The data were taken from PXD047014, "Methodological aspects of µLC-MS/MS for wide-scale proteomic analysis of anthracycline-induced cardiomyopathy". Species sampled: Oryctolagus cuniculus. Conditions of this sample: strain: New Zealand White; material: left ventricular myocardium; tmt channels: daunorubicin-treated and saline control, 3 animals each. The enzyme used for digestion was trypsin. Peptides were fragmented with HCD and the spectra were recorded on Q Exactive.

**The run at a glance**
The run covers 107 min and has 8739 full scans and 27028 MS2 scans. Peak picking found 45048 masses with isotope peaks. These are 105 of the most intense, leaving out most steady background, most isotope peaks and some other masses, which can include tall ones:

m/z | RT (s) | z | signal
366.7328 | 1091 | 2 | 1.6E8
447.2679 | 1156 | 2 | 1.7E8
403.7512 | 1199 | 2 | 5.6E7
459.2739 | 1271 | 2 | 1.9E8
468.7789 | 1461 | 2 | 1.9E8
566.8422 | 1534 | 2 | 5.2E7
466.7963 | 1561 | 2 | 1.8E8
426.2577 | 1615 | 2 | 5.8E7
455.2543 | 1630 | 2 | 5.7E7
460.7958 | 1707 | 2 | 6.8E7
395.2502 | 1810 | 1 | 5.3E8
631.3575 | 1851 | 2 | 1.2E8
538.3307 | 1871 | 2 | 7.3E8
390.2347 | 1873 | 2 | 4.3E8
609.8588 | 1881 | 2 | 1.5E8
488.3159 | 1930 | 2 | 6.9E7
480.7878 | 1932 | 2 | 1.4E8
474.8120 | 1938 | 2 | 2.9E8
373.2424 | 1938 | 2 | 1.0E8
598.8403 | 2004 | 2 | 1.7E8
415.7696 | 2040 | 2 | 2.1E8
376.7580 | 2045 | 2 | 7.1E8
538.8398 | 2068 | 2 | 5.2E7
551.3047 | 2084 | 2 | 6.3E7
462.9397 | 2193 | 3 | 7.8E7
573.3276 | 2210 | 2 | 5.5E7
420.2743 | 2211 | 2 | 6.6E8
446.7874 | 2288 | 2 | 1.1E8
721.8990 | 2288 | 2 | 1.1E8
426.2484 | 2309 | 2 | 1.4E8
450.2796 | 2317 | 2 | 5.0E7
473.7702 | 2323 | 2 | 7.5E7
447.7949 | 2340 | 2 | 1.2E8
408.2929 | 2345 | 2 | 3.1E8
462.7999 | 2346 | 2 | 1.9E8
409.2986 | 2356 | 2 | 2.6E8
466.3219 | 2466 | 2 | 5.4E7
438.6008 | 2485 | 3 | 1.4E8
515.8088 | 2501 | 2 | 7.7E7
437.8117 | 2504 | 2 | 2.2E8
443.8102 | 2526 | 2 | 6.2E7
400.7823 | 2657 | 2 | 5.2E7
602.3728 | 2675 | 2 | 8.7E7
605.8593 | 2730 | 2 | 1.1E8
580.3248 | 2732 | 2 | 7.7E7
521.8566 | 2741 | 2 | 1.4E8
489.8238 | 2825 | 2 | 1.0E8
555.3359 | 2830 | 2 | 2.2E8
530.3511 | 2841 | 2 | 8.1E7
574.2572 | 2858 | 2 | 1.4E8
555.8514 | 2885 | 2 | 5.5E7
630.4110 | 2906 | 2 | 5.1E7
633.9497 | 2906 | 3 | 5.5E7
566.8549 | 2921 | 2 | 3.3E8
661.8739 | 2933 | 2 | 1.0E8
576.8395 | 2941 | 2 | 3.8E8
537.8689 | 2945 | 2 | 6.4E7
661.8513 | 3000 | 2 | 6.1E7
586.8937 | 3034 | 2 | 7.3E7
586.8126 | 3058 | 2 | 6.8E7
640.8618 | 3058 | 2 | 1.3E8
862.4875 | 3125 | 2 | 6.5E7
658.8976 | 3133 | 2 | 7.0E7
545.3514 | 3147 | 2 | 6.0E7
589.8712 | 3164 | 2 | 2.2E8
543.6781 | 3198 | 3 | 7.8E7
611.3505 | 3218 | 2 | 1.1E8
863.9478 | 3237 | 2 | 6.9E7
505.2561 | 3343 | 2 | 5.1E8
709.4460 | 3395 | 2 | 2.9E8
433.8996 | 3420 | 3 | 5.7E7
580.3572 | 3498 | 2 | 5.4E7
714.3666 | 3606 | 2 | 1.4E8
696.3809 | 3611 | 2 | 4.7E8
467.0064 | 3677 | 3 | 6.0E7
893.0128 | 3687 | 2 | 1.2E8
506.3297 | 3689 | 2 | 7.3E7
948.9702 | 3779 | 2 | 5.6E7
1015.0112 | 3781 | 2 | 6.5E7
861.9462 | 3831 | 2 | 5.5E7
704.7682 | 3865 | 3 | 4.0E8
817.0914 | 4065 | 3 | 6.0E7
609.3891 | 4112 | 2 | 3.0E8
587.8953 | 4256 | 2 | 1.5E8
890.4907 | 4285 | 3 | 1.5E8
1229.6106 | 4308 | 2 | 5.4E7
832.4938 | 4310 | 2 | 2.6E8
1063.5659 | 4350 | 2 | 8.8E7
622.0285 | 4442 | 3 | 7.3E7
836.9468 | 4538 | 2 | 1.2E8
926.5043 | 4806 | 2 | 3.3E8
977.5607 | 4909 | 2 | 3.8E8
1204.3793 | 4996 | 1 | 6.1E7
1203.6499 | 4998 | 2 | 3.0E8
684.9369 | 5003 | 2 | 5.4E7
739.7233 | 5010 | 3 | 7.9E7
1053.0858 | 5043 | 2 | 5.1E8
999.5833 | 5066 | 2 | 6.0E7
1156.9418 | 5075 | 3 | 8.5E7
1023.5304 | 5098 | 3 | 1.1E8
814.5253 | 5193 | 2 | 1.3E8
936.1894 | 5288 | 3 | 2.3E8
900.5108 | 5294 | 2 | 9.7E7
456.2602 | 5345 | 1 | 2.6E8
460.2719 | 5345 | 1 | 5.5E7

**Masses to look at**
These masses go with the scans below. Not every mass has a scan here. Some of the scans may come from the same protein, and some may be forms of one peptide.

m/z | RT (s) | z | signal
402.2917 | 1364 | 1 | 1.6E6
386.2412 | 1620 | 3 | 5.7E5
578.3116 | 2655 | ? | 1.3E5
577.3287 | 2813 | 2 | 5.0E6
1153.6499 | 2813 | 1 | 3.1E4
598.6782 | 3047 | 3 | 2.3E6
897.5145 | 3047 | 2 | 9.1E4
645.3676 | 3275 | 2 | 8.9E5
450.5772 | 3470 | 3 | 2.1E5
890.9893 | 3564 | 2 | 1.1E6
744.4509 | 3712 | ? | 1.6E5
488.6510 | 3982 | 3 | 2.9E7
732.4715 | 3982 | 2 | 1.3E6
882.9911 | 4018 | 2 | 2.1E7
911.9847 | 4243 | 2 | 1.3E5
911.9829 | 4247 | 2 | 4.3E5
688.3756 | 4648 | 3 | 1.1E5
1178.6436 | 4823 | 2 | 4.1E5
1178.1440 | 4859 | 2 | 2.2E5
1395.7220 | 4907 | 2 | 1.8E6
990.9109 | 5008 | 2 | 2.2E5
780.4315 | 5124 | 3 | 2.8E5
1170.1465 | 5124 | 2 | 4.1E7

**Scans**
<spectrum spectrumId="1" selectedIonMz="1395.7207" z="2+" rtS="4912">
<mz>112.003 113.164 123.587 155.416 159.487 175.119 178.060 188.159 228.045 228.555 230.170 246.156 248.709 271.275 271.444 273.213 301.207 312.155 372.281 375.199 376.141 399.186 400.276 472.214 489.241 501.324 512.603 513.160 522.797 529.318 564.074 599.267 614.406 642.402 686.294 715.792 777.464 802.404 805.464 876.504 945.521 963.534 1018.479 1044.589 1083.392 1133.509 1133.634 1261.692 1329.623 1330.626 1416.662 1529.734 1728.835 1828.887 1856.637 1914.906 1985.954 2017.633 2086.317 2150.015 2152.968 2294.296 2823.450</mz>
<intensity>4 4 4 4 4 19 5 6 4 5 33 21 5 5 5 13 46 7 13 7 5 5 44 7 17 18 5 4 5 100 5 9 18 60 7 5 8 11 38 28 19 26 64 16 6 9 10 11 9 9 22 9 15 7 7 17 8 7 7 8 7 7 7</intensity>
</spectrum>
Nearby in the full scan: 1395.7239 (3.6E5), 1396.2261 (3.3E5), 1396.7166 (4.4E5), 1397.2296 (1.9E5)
Best match: [+229.1629]-AVEIYASVAQLSPVDSEALENEAR, confident, 99%
Ions assigned: y1+ at 175.119; intact tag at 230.170; y2+ at 246.156; a1+ at 273.213; b1+ at 301.207; int. PVD at 312.155; a2+ at 372.281; y3+ at 375.199; int. SPVD at 399.186; b2+ at 400.276; y4-NH3+ at 472.214; y4+ at 489.241; a3+ at 501.324; b3+ at 529.318; int. PVDSEA at 599.267; a4+ at 614.406; b4+ at 642.402; y7+ at 802.404; b5+ at 805.464; b6+ at 876.504; b7-H2O+ at 945.521; b7+ at 963.534; y9+ at 1018.479; b8-H2O+ at 1044.589; y10+ at 1133.509; b9+ at 1133.634; b10+ at 1261.692; y12+ at 1329.623; y12+ isotope at 1330.626; y13+ at 1416.662; y14+ at 1529.734; y16+ at 1728.835

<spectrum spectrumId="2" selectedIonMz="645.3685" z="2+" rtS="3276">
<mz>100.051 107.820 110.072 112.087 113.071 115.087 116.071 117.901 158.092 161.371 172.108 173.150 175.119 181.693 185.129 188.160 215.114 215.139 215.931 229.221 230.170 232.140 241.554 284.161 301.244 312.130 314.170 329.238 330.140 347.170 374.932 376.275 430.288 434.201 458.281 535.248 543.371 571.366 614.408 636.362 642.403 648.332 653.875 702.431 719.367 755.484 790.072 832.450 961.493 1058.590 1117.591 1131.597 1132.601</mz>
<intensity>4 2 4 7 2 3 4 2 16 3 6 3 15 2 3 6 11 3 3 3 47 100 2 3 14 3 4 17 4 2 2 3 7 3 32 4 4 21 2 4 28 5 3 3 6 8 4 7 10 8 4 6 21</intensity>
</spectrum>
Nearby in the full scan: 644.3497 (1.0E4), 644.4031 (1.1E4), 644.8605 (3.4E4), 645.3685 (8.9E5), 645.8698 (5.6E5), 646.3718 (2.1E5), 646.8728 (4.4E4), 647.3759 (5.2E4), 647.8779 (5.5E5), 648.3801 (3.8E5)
Best match: [+229.1629]-VELALTSDGR, confident, 99%
Ions assigned: imm R-NH3 at 112.087; y1-NH3+ at 158.092; y1+ at 175.119; int. LA at 185.129; y2-NH3+ at 215.114; int. LT at 215.139; intact tag at 230.170; y2+ at 232.140; a1+ at 301.244; int. ELA at 314.170; b1+ at 329.238; y3-NH3+ at 330.140; y3+ at 347.170; a2+ at 430.288; y4+ at 434.201; b2+ at 458.281; y5+ at 535.248; a3+ at 543.371; b3+ at 571.366; a4+ at 614.408; precursor-H2O++ at 636.362; b4+ at 642.403; y6+ at 648.332; y7+ at 719.367; b5+ at 755.484; y8+ at 832.450; y9+ at 961.493; b8+ at 1058.590

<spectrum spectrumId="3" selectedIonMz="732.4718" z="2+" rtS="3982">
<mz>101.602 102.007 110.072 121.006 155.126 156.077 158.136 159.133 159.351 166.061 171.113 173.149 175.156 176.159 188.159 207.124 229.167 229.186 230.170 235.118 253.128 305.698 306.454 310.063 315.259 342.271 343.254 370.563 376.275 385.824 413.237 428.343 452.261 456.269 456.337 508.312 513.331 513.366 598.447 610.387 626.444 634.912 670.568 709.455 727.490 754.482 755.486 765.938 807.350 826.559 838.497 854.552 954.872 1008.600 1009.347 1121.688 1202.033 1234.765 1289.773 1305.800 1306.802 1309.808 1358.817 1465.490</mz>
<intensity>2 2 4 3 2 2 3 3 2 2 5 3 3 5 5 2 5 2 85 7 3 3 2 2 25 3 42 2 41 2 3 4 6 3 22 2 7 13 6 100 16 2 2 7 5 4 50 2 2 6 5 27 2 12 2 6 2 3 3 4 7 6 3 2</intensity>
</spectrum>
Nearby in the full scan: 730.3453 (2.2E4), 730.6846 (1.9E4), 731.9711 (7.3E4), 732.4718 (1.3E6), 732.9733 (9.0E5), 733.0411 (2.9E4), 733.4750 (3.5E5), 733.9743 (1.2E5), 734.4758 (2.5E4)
Best match: [+229.1629]-LIGIEVPHK[+229.1629], confident, 99%
Ions assigned: imm H at 110.072; int. IG at 171.113; int. PH-CO at 207.124; intact tag at 230.170; int. PH at 235.118; a1+ at 315.259; b1+ at 343.254; y1+ at 376.275; int. IGIE at 413.237; a2+ at 428.343; b2+ at 456.337; y2+ at 513.331; a4+ at 598.447; y3+ at 610.387; b4+ at 626.444; y4+ at 709.455; a5+ at 727.490; b5+ at 755.486; a6+ at 826.559; y5+ at 838.497; b6+ at 854.552; y7+ at 1008.600; y8+ at 1121.688

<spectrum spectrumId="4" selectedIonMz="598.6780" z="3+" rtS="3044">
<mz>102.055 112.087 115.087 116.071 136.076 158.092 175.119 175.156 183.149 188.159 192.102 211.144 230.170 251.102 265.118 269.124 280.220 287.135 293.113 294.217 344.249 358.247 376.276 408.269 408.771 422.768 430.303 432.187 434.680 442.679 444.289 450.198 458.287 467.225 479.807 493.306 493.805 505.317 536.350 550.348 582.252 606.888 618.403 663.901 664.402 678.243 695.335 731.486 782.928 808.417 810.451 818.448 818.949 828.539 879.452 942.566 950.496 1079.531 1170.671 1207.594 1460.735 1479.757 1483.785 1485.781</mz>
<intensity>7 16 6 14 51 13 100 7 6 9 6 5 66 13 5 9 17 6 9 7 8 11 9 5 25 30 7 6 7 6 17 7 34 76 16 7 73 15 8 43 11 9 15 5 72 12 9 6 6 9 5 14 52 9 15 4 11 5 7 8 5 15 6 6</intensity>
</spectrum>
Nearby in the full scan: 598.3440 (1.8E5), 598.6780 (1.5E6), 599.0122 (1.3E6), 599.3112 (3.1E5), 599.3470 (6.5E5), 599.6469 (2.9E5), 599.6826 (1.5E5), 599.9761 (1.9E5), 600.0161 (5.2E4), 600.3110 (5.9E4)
Best match: [+229.1629]-K[+229.1629]QEAALLDYER, confident, 99%
Ions assigned: imm E at 102.055; imm R-NH3 at 112.087; imm Y at 136.076; y1-NH3+ at 158.092; y1+ at 175.119; intact tag at 230.170; int. YE-CO at 265.118; y2-NH3+ at 287.135; int. YE at 293.113; b1++ at 294.217; b2++ at 358.247; b3++ at 422.768; y3-NH3+ at 450.198; b4++ at 458.287; y3+ at 467.225; b5++ at 493.805; b6++ at 550.348; y4+ at 582.252; b7++ at 606.888; b8++ at 664.402; y5+ at 695.335; y6+ at 808.417; b10++ at 810.451; y7+ at 879.452; y8+ at 950.496; y9+ at 1079.531; y10+ at 1207.594

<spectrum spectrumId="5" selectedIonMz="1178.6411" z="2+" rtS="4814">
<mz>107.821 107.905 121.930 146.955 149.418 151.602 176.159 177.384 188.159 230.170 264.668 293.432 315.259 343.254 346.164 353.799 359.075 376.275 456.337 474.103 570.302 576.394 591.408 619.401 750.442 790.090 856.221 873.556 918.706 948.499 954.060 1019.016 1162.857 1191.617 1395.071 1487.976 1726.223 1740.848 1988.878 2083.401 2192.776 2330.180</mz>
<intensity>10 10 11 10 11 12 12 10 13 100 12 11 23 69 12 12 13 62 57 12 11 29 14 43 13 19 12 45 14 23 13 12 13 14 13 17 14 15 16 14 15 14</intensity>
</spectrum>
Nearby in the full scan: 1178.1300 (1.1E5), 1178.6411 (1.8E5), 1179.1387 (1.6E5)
Best match: [+229.1629]-ILYMM[+15.9949]DEINNPSLTVK[+229.1629] at M+1, fairly confident, 85%; or another sequence or form, doubtful, 15%
Ions assigned: intact tag at 230.170; a1+ at 315.259; b1+ at 343.254; y1+ at 376.275; b2+ at 456.337; y3+ at 576.394; a3+ at 591.408; b3+ at 619.401; b4+ at 750.442; y6+ at 873.556; b6-CH4SO+ at 948.499

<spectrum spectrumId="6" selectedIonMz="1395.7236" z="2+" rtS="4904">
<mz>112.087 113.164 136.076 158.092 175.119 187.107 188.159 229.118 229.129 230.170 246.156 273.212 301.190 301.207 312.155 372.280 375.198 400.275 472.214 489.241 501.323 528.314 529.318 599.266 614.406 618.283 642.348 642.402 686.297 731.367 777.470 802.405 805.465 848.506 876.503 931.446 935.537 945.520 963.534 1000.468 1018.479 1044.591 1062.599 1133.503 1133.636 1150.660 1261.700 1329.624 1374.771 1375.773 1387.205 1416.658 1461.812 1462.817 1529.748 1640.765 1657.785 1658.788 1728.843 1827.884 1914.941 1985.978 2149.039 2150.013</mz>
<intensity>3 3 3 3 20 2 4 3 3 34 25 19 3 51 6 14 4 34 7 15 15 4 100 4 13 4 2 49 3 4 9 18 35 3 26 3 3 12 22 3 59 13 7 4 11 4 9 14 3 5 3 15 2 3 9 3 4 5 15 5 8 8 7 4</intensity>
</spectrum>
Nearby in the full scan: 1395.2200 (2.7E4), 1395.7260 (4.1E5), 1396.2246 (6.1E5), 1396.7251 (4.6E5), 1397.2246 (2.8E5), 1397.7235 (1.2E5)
Same precursor as scan 1 and at about the same time. Shared peaks include that scan's y4+, y7+, y9+, y10+, y12+, y13+, y14+ and y16+.
Best match: [+229.1629]-AVEIYASVAQLSPVDSEALENEAR, confident, 99%
Ions assigned: imm R-NH3 at 112.087; imm Y at 136.076; y1-NH3+ at 158.092; y1+ at 175.119; int. SV at 187.107; int. VE at 229.118; y2-NH3+ at 229.129; intact tag at 230.170; y2+ at 246.156; a1+ at 273.212; b1+ at 301.207; int. PVD at 312.155; a2+ at 372.280; y3+ at 375.198; b2+ at 400.275; y4-NH3+ at 472.214; y4+ at 489.241; a3+ at 501.323; b3+ at 529.318; int. PVDSEA at 599.266; a4+ at 614.406; y5+ at 618.283; b4+ at 642.402; y6+ at 731.367; a5+ at 777.470; y7+ at 802.405; b5+ at 805.465; a6+ at 848.506; b6+ at 876.503; y8+ at 931.446; a7+ at 935.537; b7-H2O+ at 945.520; b7+ at 963.534; y9-H2O+ at 1000.468; y9+ at 1018.479; b8-H2O+ at 1044.591; b8+ at 1062.599; y10+ at 1133.503; b9+ at 1133.636; b10+ at 1261.700; y12+ at 1329.624; b11+ at 1374.771; b11+ isotope at 1375.773; precursor-NH3++ at 1387.205; y13+ at 1416.658; b12+ at 1461.812; b12+ isotope at 1462.817; y14+ at 1529.748; y15-NH3+ at 1640.765; y16+ at 1728.843; y18+ at 1914.941; y19+ at 1985.978; y20+ at 2149.039

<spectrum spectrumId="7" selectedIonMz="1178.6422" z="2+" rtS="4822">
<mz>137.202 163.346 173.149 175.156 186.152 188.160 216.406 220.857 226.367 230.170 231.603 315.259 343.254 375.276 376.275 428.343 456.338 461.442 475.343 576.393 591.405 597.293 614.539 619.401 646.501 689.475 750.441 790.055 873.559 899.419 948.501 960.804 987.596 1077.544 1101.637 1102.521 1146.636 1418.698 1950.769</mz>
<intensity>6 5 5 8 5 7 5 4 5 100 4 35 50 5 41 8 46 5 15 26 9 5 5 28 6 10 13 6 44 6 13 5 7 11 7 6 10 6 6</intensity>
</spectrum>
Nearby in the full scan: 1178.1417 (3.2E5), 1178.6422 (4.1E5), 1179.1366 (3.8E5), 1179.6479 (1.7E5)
Best match: [+229.1629]-ILYMM[+15.9949]DEINNPSLTVK[+229.1629] at M+1, confident, 98%
Ions assigned: intact tag at 230.170; a1+ at 315.259; b1+ at 343.254; y1+ at 376.275; a2+ at 428.343; b2+ at 456.338; y2+ at 475.343; y3+ at 576.393; a3+ at 591.405; b3+ at 619.401; y4+ at 689.475; b4+ at 750.441; y6+ at 873.559; b6-CH4SO+ at 948.501; y7+ at 987.596; b7-CH4SO+ at 1077.544; y8+ at 1101.637

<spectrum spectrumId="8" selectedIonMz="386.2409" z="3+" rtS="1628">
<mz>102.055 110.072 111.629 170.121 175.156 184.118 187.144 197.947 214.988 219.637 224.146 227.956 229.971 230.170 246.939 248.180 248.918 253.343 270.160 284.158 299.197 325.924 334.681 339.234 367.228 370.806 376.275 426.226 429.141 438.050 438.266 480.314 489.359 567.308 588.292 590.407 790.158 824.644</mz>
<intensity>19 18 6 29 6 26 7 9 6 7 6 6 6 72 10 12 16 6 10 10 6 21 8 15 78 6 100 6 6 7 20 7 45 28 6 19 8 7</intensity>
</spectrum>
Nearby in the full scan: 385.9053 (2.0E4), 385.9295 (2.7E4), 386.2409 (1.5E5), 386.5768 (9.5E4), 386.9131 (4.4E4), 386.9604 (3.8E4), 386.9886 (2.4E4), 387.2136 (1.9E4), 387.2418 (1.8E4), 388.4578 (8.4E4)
Best match: not identified

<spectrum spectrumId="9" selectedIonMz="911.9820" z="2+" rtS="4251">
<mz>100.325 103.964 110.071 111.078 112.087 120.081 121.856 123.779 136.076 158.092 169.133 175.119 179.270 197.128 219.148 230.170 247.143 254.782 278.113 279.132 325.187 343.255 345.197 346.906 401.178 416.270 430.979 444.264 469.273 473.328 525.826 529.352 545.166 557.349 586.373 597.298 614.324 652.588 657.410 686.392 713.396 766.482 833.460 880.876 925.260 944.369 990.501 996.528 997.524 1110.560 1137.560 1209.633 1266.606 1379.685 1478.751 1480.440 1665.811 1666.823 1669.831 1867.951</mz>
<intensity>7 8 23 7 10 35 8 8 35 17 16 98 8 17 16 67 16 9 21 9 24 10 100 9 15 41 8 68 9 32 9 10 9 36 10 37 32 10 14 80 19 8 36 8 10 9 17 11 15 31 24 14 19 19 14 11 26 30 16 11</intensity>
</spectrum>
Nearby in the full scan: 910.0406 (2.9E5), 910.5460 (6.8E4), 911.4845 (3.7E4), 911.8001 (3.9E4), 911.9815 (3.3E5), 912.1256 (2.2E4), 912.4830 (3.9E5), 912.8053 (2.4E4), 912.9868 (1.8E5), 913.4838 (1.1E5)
Best match: [+229.1629]-DVLEFYNVPVQDR, confident, 99%
Ions assigned: imm R-NH3 at 112.087; imm F at 120.081; imm Y at 136.076; y1-NH3+ at 158.092; int. VP-CO at 169.133; y1+ at 175.119; int. VP at 197.128; intact tag at 230.170; int. YN at 278.113; int. PVQ at 325.187; b1+ at 345.197; y3-NH3+ at 401.178; a2+ at 416.270; b2+ at 444.264; a3+ at 529.352; b3+ at 557.349; y5-NH3+ at 597.298; y5+ at 614.324; b4+ at 686.392; y6+ at 713.396; b5+ at 833.460; y8+ at 990.501; b6+ at 996.528; b7+ at 1110.560; y9+ at 1137.560; b8+ at 1209.633; y10+ at 1266.606; y11+ at 1379.685; y12+ at 1478.751

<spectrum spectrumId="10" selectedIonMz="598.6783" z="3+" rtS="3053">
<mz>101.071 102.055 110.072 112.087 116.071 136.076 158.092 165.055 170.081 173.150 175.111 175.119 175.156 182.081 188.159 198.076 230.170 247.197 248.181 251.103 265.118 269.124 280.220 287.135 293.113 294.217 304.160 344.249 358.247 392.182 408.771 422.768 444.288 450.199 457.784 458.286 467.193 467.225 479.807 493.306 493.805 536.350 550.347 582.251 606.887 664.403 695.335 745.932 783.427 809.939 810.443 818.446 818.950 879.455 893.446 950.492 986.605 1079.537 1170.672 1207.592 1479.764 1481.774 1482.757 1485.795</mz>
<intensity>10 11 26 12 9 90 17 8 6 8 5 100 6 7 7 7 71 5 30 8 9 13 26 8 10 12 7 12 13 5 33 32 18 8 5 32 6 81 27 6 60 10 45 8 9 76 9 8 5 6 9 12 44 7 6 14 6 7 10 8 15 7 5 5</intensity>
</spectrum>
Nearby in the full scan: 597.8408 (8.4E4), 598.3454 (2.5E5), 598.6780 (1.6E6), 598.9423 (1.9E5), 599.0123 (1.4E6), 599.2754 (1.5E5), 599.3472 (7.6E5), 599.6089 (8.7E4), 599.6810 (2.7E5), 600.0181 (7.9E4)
Same precursor as scan 4 and at about the same time. Recurring here: scan 4's y1+, y3+, y4+, y5+, y7+, y8+, y9+ and y10+.
Best match: [+229.1629]-K[+229.1629]QEAALLDYER, confident, 99%
Ions assigned: imm Q at 101.071; imm E at 102.055; imm R-NH3 at 112.087; imm Y at 136.076; y1-NH3+ at 158.092; y1+ at 175.119; intact tag at 230.170; int. YE-CO at 265.118; y2-NH3+ at 287.135; int. YE at 293.113; b1++ at 294.217; y2+ at 304.160; b2++ at 358.247; int. LDY at 392.182; b3++ at 422.768; y3-NH3+ at 450.199; b4++ at 458.286; y3+ at 467.225; b5++ at 493.805; b6++ at 550.347; y4+ at 582.251; b7++ at 606.887; b8++ at 664.403; y5+ at 695.335; b9++ at 745.932; y7+ at 879.455; y8+ at 950.492; b5+ at 986.605; y9+ at 1079.537; y10+ at 1207.592

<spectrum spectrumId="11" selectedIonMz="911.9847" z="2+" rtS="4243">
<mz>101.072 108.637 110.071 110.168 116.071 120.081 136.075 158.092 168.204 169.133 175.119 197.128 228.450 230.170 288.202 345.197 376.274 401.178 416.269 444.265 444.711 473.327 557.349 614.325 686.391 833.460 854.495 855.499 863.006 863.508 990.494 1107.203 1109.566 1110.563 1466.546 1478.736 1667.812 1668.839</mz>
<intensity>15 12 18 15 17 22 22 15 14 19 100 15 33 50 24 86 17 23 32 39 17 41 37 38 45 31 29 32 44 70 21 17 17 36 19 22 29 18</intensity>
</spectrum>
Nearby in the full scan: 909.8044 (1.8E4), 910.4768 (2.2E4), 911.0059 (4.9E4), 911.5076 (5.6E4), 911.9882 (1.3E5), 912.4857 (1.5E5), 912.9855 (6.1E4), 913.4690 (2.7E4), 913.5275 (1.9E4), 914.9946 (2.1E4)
The same precursor as scan 9 and at about the same time. The peaks in common include scan 9's b2+, b3+, b4+, b5+, b7+, y1+, y5+ and y8+.
Best match: [+229.1629]-DVLEFYNVPVQDR, confident, 99%
Ions assigned: imm Q at 101.072; imm F at 120.081; imm Y at 136.075; y1-NH3+ at 158.092; int. VP-CO at 169.133; y1+ at 175.119; int. VP at 197.128; intact tag at 230.170; b1+ at 345.197; y3-NH3+ at 401.178; a2+ at 416.269; b2+ at 444.265; b3+ at 557.349; y5+ at 614.325; b4+ at 686.391; b5+ at 833.460; y8+ at 990.494; b7+ at 1110.563

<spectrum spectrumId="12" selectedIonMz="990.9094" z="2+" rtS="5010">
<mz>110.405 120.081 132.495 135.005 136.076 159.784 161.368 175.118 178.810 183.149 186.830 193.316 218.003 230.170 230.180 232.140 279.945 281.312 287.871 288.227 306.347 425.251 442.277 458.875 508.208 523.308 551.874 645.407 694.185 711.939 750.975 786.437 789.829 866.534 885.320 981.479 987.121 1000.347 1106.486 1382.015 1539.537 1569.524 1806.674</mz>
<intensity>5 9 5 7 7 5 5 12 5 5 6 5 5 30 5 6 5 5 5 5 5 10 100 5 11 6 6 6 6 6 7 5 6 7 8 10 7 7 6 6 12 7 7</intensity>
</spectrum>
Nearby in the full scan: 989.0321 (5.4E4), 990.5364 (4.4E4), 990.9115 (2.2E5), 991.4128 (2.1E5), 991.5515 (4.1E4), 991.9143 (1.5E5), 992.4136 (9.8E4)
Best match: [+229.1629]-C[+45.9877]ELC[+45.9877]DDGYFGDPLGR, fairly confident, 90%
Ions assigned: imm F at 120.081; imm Y at 136.076; y1+ at 175.118; intact tag at 230.170; y2+ at 232.140; y4-NH3+ at 425.251; y4+ at 442.277; b2+ at 508.208; b5+ at 885.320; y9+ at 981.479; b6+ at 1000.347; b11+ at 1539.537

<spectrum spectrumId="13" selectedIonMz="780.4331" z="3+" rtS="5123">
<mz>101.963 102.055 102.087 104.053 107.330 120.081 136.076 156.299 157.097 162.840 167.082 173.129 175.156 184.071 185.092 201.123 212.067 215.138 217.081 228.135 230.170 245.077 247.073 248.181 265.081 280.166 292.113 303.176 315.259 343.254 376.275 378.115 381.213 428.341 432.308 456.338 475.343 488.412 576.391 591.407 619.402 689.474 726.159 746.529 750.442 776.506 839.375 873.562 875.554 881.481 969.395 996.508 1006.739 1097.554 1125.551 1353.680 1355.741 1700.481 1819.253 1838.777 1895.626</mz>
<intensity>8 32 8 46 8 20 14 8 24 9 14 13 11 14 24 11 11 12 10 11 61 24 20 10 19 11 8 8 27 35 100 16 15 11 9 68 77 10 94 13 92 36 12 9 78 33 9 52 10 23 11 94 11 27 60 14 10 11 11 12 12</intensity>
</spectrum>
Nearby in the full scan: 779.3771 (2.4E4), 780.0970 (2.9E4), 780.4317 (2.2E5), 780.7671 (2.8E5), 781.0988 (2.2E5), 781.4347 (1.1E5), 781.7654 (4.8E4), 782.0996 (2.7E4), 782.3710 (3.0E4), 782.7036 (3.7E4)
Best match: [+229.1629]-ILYMMDEINNPSLTVK[+229.1629], confident, 99%
Ions assigned: imm E at 102.055; imm M at 104.053; imm Y at 136.076; int. PS-CO at 157.097; int. PS-H2O at 167.082; int. SL-CO at 173.129; int. PS at 185.092; int. SL at 201.123; int. LT at 215.138; int. DE-CO at 217.081; int. IN at 228.135; intact tag at 230.170; int. DE at 245.077; int. MD at 247.073; a1+ at 315.259; b1+ at 343.254; y1+ at 376.275; int. MMD at 378.115; a2+ at 428.341; b2+ at 456.338; y2+ at 475.343; y3+ at 576.391; a3+ at 591.407; b3+ at 619.402; y4+ at 689.474; b4+ at 750.442; y5+ at 776.506; y6+ at 873.562; b5+ at 881.481; b6+ at 996.508; a7+ at 1097.554; b7+ at 1125.551

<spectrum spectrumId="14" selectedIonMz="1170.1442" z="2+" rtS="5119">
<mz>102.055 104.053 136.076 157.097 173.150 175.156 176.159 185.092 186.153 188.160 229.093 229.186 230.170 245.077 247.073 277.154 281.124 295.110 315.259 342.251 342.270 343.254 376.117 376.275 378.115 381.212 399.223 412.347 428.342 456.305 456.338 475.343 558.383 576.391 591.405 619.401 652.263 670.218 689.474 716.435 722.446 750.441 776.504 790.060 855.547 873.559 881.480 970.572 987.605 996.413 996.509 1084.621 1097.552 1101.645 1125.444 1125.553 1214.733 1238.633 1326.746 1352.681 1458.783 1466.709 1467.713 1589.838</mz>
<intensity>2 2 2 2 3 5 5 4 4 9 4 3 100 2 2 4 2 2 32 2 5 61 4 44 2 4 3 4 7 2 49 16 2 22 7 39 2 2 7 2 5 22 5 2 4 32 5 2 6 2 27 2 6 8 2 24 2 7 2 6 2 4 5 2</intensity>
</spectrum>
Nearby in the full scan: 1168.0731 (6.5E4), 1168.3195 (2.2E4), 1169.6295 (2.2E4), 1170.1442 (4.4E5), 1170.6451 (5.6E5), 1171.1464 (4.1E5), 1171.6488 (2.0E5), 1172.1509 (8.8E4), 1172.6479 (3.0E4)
Same neutral mass as scan 13, in a different charge state and at about the same time. The peaks in common include that scan's b6+, b7+, y1+, y2+, y3+, y4+, y5+ and y6+.
Best match: [+229.1629]-ILYMMDEINNPSLTVK[+229.1629], confident, 99%
Ions assigned: imm E at 102.055; imm M at 104.053; imm Y at 136.076; int. PS-CO at 157.097; int. PS at 185.092; int. NN at 229.093; intact tag at 230.170; int. DE at 245.077; int. MD at 247.073; int. LY at 277.154; int. YM at 295.110; a1+ at 315.259; b1+ at 343.254; int. MDE at 376.117; y1+ at 376.275; int. MMD at 378.115; int. PSLT at 399.223; a2+ at 428.342; b2+ at 456.338; y2+ at 475.343; y3-H2O+ at 558.383; y3+ at 576.391; a3+ at 591.405; b3+ at 619.401; y4+ at 689.474; a4+ at 722.446; b4+ at 750.441; y5+ at 776.504; y6-H2O+ at 855.547; y6+ at 873.559; b5+ at 881.480; y7-NH3+ at 970.572; y7+ at 987.605; b6+ at 996.509; y8-NH3+ at 1084.621; a7+ at 1097.552; y8+ at 1101.645; b7+ at 1125.553; y9+ at 1214.733; b8+ at 1238.633; y10-NH3+ at 1326.746; b9+ at 1352.681; b10+ at 1466.709; b10+ isotope at 1467.713; y12+ at 1589.838

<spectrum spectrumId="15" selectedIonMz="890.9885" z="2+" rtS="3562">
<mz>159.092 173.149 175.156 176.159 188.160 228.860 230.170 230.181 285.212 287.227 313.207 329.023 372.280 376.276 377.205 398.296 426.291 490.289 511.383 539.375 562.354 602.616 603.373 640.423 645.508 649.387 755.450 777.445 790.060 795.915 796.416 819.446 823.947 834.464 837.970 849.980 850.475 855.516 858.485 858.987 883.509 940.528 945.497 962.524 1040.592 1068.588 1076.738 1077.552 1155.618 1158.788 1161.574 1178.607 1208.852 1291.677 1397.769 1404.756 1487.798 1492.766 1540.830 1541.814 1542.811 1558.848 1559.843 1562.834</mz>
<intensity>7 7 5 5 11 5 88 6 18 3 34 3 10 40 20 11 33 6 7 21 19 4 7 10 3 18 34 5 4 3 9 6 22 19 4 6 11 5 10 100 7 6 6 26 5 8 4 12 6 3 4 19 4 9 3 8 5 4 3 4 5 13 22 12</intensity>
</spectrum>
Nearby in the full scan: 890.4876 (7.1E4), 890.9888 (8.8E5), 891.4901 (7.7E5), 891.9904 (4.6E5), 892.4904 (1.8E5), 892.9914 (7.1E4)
Best match: [+229.1629]-M[+15.9949]LLTDQGQSWK[+229.1629], confident, 99%
Ions assigned: imm W at 159.092; intact tag at 230.170; y1+ at 376.276; b1+ at 377.205; b2-CH4SO+ at 426.291; b2+ at 490.289; b3-CH4SO+ at 539.375; y2+ at 562.354; b3+ at 603.373; b4-CH4SO+ at 640.423; y3+ at 649.387; b5-CH4SO+ at 755.450; y4+ at 777.445; b5+ at 819.446; y5+ at 834.464; precursor-CH4SO++ at 858.987; b6-CH4SO+ at 883.509; b7-CH4SO+ at 940.528; y6-NH3+ at 945.497; y6+ at 962.524; b8-CH4SO+ at 1068.588; y7+ at 1077.552; b9-CH4SO+ at 1155.618; y8-NH3+ at 1161.574; y8+ at 1178.607; y9+ at 1291.677; y10+ at 1404.756

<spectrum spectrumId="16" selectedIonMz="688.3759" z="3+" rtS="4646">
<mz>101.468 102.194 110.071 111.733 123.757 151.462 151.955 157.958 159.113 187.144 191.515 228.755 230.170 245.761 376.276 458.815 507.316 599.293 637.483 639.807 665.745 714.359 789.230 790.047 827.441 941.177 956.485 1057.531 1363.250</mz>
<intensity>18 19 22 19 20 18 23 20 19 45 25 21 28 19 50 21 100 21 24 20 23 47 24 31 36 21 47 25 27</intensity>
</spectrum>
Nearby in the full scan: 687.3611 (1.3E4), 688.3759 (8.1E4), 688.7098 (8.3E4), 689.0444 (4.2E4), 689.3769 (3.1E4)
Best match: TIRPMDIETIEASVMK[+229.1629], fairly confident, 90%
Ions assigned: a2+ at 187.144; intact tag at 230.170; y1+ at 376.276; y2+ at 507.316; b6+ at 714.359; b7+ at 827.441; b8+ at 956.485; b9+ at 1057.531

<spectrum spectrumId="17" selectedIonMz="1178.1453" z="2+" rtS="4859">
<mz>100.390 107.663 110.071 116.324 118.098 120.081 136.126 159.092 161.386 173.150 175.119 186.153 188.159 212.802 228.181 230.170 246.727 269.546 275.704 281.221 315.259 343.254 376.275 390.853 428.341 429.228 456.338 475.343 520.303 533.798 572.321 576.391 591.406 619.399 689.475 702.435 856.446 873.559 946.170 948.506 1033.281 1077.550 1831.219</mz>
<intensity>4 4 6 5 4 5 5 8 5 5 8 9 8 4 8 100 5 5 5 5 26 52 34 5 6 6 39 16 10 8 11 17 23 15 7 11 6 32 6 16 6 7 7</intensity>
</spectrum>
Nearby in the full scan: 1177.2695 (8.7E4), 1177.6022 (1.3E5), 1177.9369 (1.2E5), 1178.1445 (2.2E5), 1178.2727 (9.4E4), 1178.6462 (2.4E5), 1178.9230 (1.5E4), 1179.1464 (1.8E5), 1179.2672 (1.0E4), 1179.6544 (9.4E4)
Compared with scan 13, the neutral mass is about 16.00 Da heavier. Shared peaks include scan 13's b1+, b2+, b3+, y1+, y2+, y3+, y4+ and y6+.
Best match: [+229.1629]-ILYMM[+15.9949]DEINNPSLTVK[+229.1629], tentative, 60%; or [+229.1629]-ILYM[+15.9949]MDEINNPSLTVK[+229.1629], doubtful, 35%
Too few site-determining ions to place the modification firmly.
Ions assigned, taking the likeliest candidate: intact tag at 230.170; a1+ at 315.259; b1+ at 343.254; y1+ at 376.275; a2+ at 428.341; b2+ at 456.338; y2+ at 475.343; y3+ at 576.391; a3+ at 591.406; b3+ at 619.399; y4+ at 689.475; y6+ at 873.559; b6-CH4SO+ at 948.506; b7-CH4SO+ at 1077.550

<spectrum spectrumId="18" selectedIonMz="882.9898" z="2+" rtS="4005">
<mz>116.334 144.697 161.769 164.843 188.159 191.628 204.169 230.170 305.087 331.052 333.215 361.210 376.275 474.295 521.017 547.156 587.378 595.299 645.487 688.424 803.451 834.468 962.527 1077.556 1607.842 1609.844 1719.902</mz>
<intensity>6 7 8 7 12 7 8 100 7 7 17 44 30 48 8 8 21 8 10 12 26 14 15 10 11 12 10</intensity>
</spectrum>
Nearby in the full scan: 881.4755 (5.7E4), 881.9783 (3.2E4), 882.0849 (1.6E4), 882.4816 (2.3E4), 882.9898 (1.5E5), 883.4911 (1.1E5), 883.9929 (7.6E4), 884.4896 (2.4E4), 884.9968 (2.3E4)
Compared with scan 15, the neutral mass is about 16.00 Da lighter. The peaks in common include scan 15's y1+, y5+, y6+ and y7+. Moved by the same mass: that scan's b1+ to 361.210, b2+ to 474.295, b3+ to 587.378, b5+ to 803.451.
Best match: [+229.1629]-MLLTDQGQSWK[+229.1629], confident, 99%
Ions assigned: intact tag at 230.170; a1+ at 333.215; b1+ at 361.210; y1+ at 376.275; b2+ at 474.295; b3+ at 587.378; b4+ at 688.424; b5+ at 803.451; y5+ at 834.468; y6+ at 962.527; y7+ at 1077.556

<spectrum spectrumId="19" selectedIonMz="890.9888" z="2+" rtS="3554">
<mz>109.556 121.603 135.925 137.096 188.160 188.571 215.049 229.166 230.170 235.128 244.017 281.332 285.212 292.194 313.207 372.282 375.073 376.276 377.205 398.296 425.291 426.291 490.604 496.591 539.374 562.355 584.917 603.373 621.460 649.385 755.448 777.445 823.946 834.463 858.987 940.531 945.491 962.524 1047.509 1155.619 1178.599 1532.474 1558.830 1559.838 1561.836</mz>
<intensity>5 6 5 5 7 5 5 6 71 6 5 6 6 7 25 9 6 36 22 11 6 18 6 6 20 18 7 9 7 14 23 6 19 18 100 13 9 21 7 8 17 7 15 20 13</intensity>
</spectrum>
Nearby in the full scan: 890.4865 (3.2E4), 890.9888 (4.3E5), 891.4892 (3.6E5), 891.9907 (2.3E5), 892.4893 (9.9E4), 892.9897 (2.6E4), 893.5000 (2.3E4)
The same precursor as scan 15 and at about the same time. Shared peaks include that scan's b3+, y1+, y2+, y3+, y4+, y5+, y6+ and y8+.
Best match: [+229.1629]-M[+15.9949]LLTDQGQSWK[+229.1629], confident, 99%
Ions assigned: intact tag at 230.170; y1+ at 376.276; b1+ at 377.205; b2-CH4SO+ at 426.291; b3-CH4SO+ at 539.374; y2+ at 562.355; b3+ at 603.373; y3+ at 649.385; b5-CH4SO+ at 755.448; y4+ at 777.445; y5+ at 834.463; precursor-CH4SO++ at 858.987; b7-CH4SO+ at 940.531; y6-NH3+ at 945.491; y6+ at 962.524; b9-CH4SO+ at 1155.619; y8+ at 1178.599

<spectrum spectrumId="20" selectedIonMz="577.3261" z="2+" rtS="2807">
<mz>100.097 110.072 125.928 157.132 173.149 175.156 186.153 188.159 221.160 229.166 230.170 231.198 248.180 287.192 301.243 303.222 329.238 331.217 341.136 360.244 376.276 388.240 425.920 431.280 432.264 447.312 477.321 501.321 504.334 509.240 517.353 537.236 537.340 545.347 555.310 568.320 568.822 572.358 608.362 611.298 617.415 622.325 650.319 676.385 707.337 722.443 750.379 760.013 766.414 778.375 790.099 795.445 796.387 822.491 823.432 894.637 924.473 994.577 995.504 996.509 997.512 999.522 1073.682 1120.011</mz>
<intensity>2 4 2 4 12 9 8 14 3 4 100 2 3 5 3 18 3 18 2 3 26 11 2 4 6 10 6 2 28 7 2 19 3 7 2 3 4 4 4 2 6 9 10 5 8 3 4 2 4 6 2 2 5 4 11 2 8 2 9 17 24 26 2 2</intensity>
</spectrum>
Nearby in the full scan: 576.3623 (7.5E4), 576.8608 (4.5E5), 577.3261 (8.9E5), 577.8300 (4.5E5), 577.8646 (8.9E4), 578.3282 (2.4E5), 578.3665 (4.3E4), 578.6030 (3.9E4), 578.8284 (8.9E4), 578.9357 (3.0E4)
Best match: [+229.1629]-TGC[+45.9877]IGAK[+229.1629], confident, 99%
Ions assigned: intact tag at 230.170; a1+ at 303.222; b1+ at 331.217; a2+ at 360.244; y1+ at 376.276; b2+ at 388.240; y2+ at 447.312; y3+ at 504.334; a3+ at 509.240; b3+ at 537.236; precursor-H2O++ at 568.320; precursor-H2O++ isotope at 568.822; y4+ at 617.415; a4+ at 622.325; b4+ at 650.319; b5+ at 707.337; a6+ at 750.379; y5+ at 766.414; b6+ at 778.375; y6+ at 823.432

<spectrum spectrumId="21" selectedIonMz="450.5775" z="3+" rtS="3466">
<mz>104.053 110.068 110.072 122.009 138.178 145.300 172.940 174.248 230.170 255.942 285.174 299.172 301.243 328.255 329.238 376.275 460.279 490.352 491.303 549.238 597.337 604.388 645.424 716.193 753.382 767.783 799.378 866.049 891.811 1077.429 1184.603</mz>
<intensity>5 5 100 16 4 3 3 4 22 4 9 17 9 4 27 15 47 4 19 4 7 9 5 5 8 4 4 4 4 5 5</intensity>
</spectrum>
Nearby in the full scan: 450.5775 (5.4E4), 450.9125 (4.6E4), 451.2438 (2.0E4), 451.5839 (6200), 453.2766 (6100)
Best match: [+229.1629]-VMHC[+45.9877]LDK[+229.1629], confident, 99%
Ions assigned: imm M at 104.053; imm H at 110.072; intact tag at 230.170; b3++ at 299.172; a1+ at 301.243; b1+ at 329.238; y1+ at 376.275; b2+ at 460.279; y2+ at 491.303; b3+ at 597.337; y3+ at 604.388; y4+ at 753.382

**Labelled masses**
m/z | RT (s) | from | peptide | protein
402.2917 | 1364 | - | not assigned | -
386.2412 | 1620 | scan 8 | not assigned | -
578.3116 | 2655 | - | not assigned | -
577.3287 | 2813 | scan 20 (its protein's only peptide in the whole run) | [+229.1629]-TGC[+45.9877]IGAK[+229.1629] | RPL11 (rests on one peptide)
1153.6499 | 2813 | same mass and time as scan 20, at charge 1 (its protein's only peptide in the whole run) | [+229.1629]-TGC[+45.9877]IGAK[+229.1629] | RPL11 (rests on one peptide)
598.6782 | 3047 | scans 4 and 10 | [+229.1629]-K[+229.1629]QEAALLDYER | LAMC1
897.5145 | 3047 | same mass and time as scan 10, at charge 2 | [+229.1629]-K[+229.1629]QEAALLDYER | LAMC1
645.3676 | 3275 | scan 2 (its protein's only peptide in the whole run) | [+229.1629]-VELALTSDGR | MRPL42 (rests on one peptide)
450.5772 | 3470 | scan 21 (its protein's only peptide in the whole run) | [+229.1629]-VMHC[+45.9877]LDK[+229.1629] | CUL3 (rests on one peptide)
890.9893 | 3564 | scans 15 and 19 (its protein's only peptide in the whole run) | [+229.1629]-M[+15.9949]LLTDQGQSWK[+229.1629] | GSTP1 (rests on one peptide)
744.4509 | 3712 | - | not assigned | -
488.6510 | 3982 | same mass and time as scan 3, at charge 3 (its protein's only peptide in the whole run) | [+229.1629]-LIGIEVPHK[+229.1629] | SRL (rests on one peptide)
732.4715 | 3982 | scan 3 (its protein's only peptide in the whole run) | [+229.1629]-LIGIEVPHK[+229.1629] | SRL (rests on one peptide)
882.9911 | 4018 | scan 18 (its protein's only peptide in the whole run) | [+229.1629]-MLLTDQGQSWK[+229.1629] | GSTP1 (rests on one peptide)
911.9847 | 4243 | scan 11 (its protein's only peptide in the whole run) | [+229.1629]-DVLEFYNVPVQDR | MRPL50 (rests on one peptide)
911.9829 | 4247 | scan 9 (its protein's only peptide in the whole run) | [+229.1629]-DVLEFYNVPVQDR | MRPL50 (rests on one peptide)
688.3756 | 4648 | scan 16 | TIRPMDIETIEASVMK[+229.1629] | PDHB
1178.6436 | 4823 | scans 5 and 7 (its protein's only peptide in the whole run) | [+229.1629]-ILYMM[+15.9949]DEINNPSLTVK[+229.1629] at M+1 | MT-CO2 (rests on one peptide)
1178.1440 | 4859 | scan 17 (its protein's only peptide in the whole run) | [+229.1629]-ILYMM[+15.9949]DEINNPSLTVK[+229.1629] (site uncertain) | MT-CO2 (rests on one peptide)
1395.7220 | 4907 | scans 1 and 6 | [+229.1629]-AVEIYASVAQLSPVDSEALENEAR | LAMC1
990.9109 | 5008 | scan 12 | [+229.1629]-C[+45.9877]ELC[+45.9877]DDGYFGDPLGR | LAMC1
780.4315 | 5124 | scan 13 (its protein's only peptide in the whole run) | [+229.1629]-ILYMMDEINNPSLTVK[+229.1629] | MT-CO2 (rests on one peptide)
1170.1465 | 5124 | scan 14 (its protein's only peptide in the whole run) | [+229.1629]-ILYMMDEINNPSLTVK[+229.1629] | MT-CO2 (rests on one peptide)

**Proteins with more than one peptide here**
- Scans 1, 4, 6, 10 and 12: 3 peptides of Laminin subunit gamma-1 (LAMC1, G1T4M1). These scans cover residues 203-217, 663-686 and 956-966 of its 998 residues.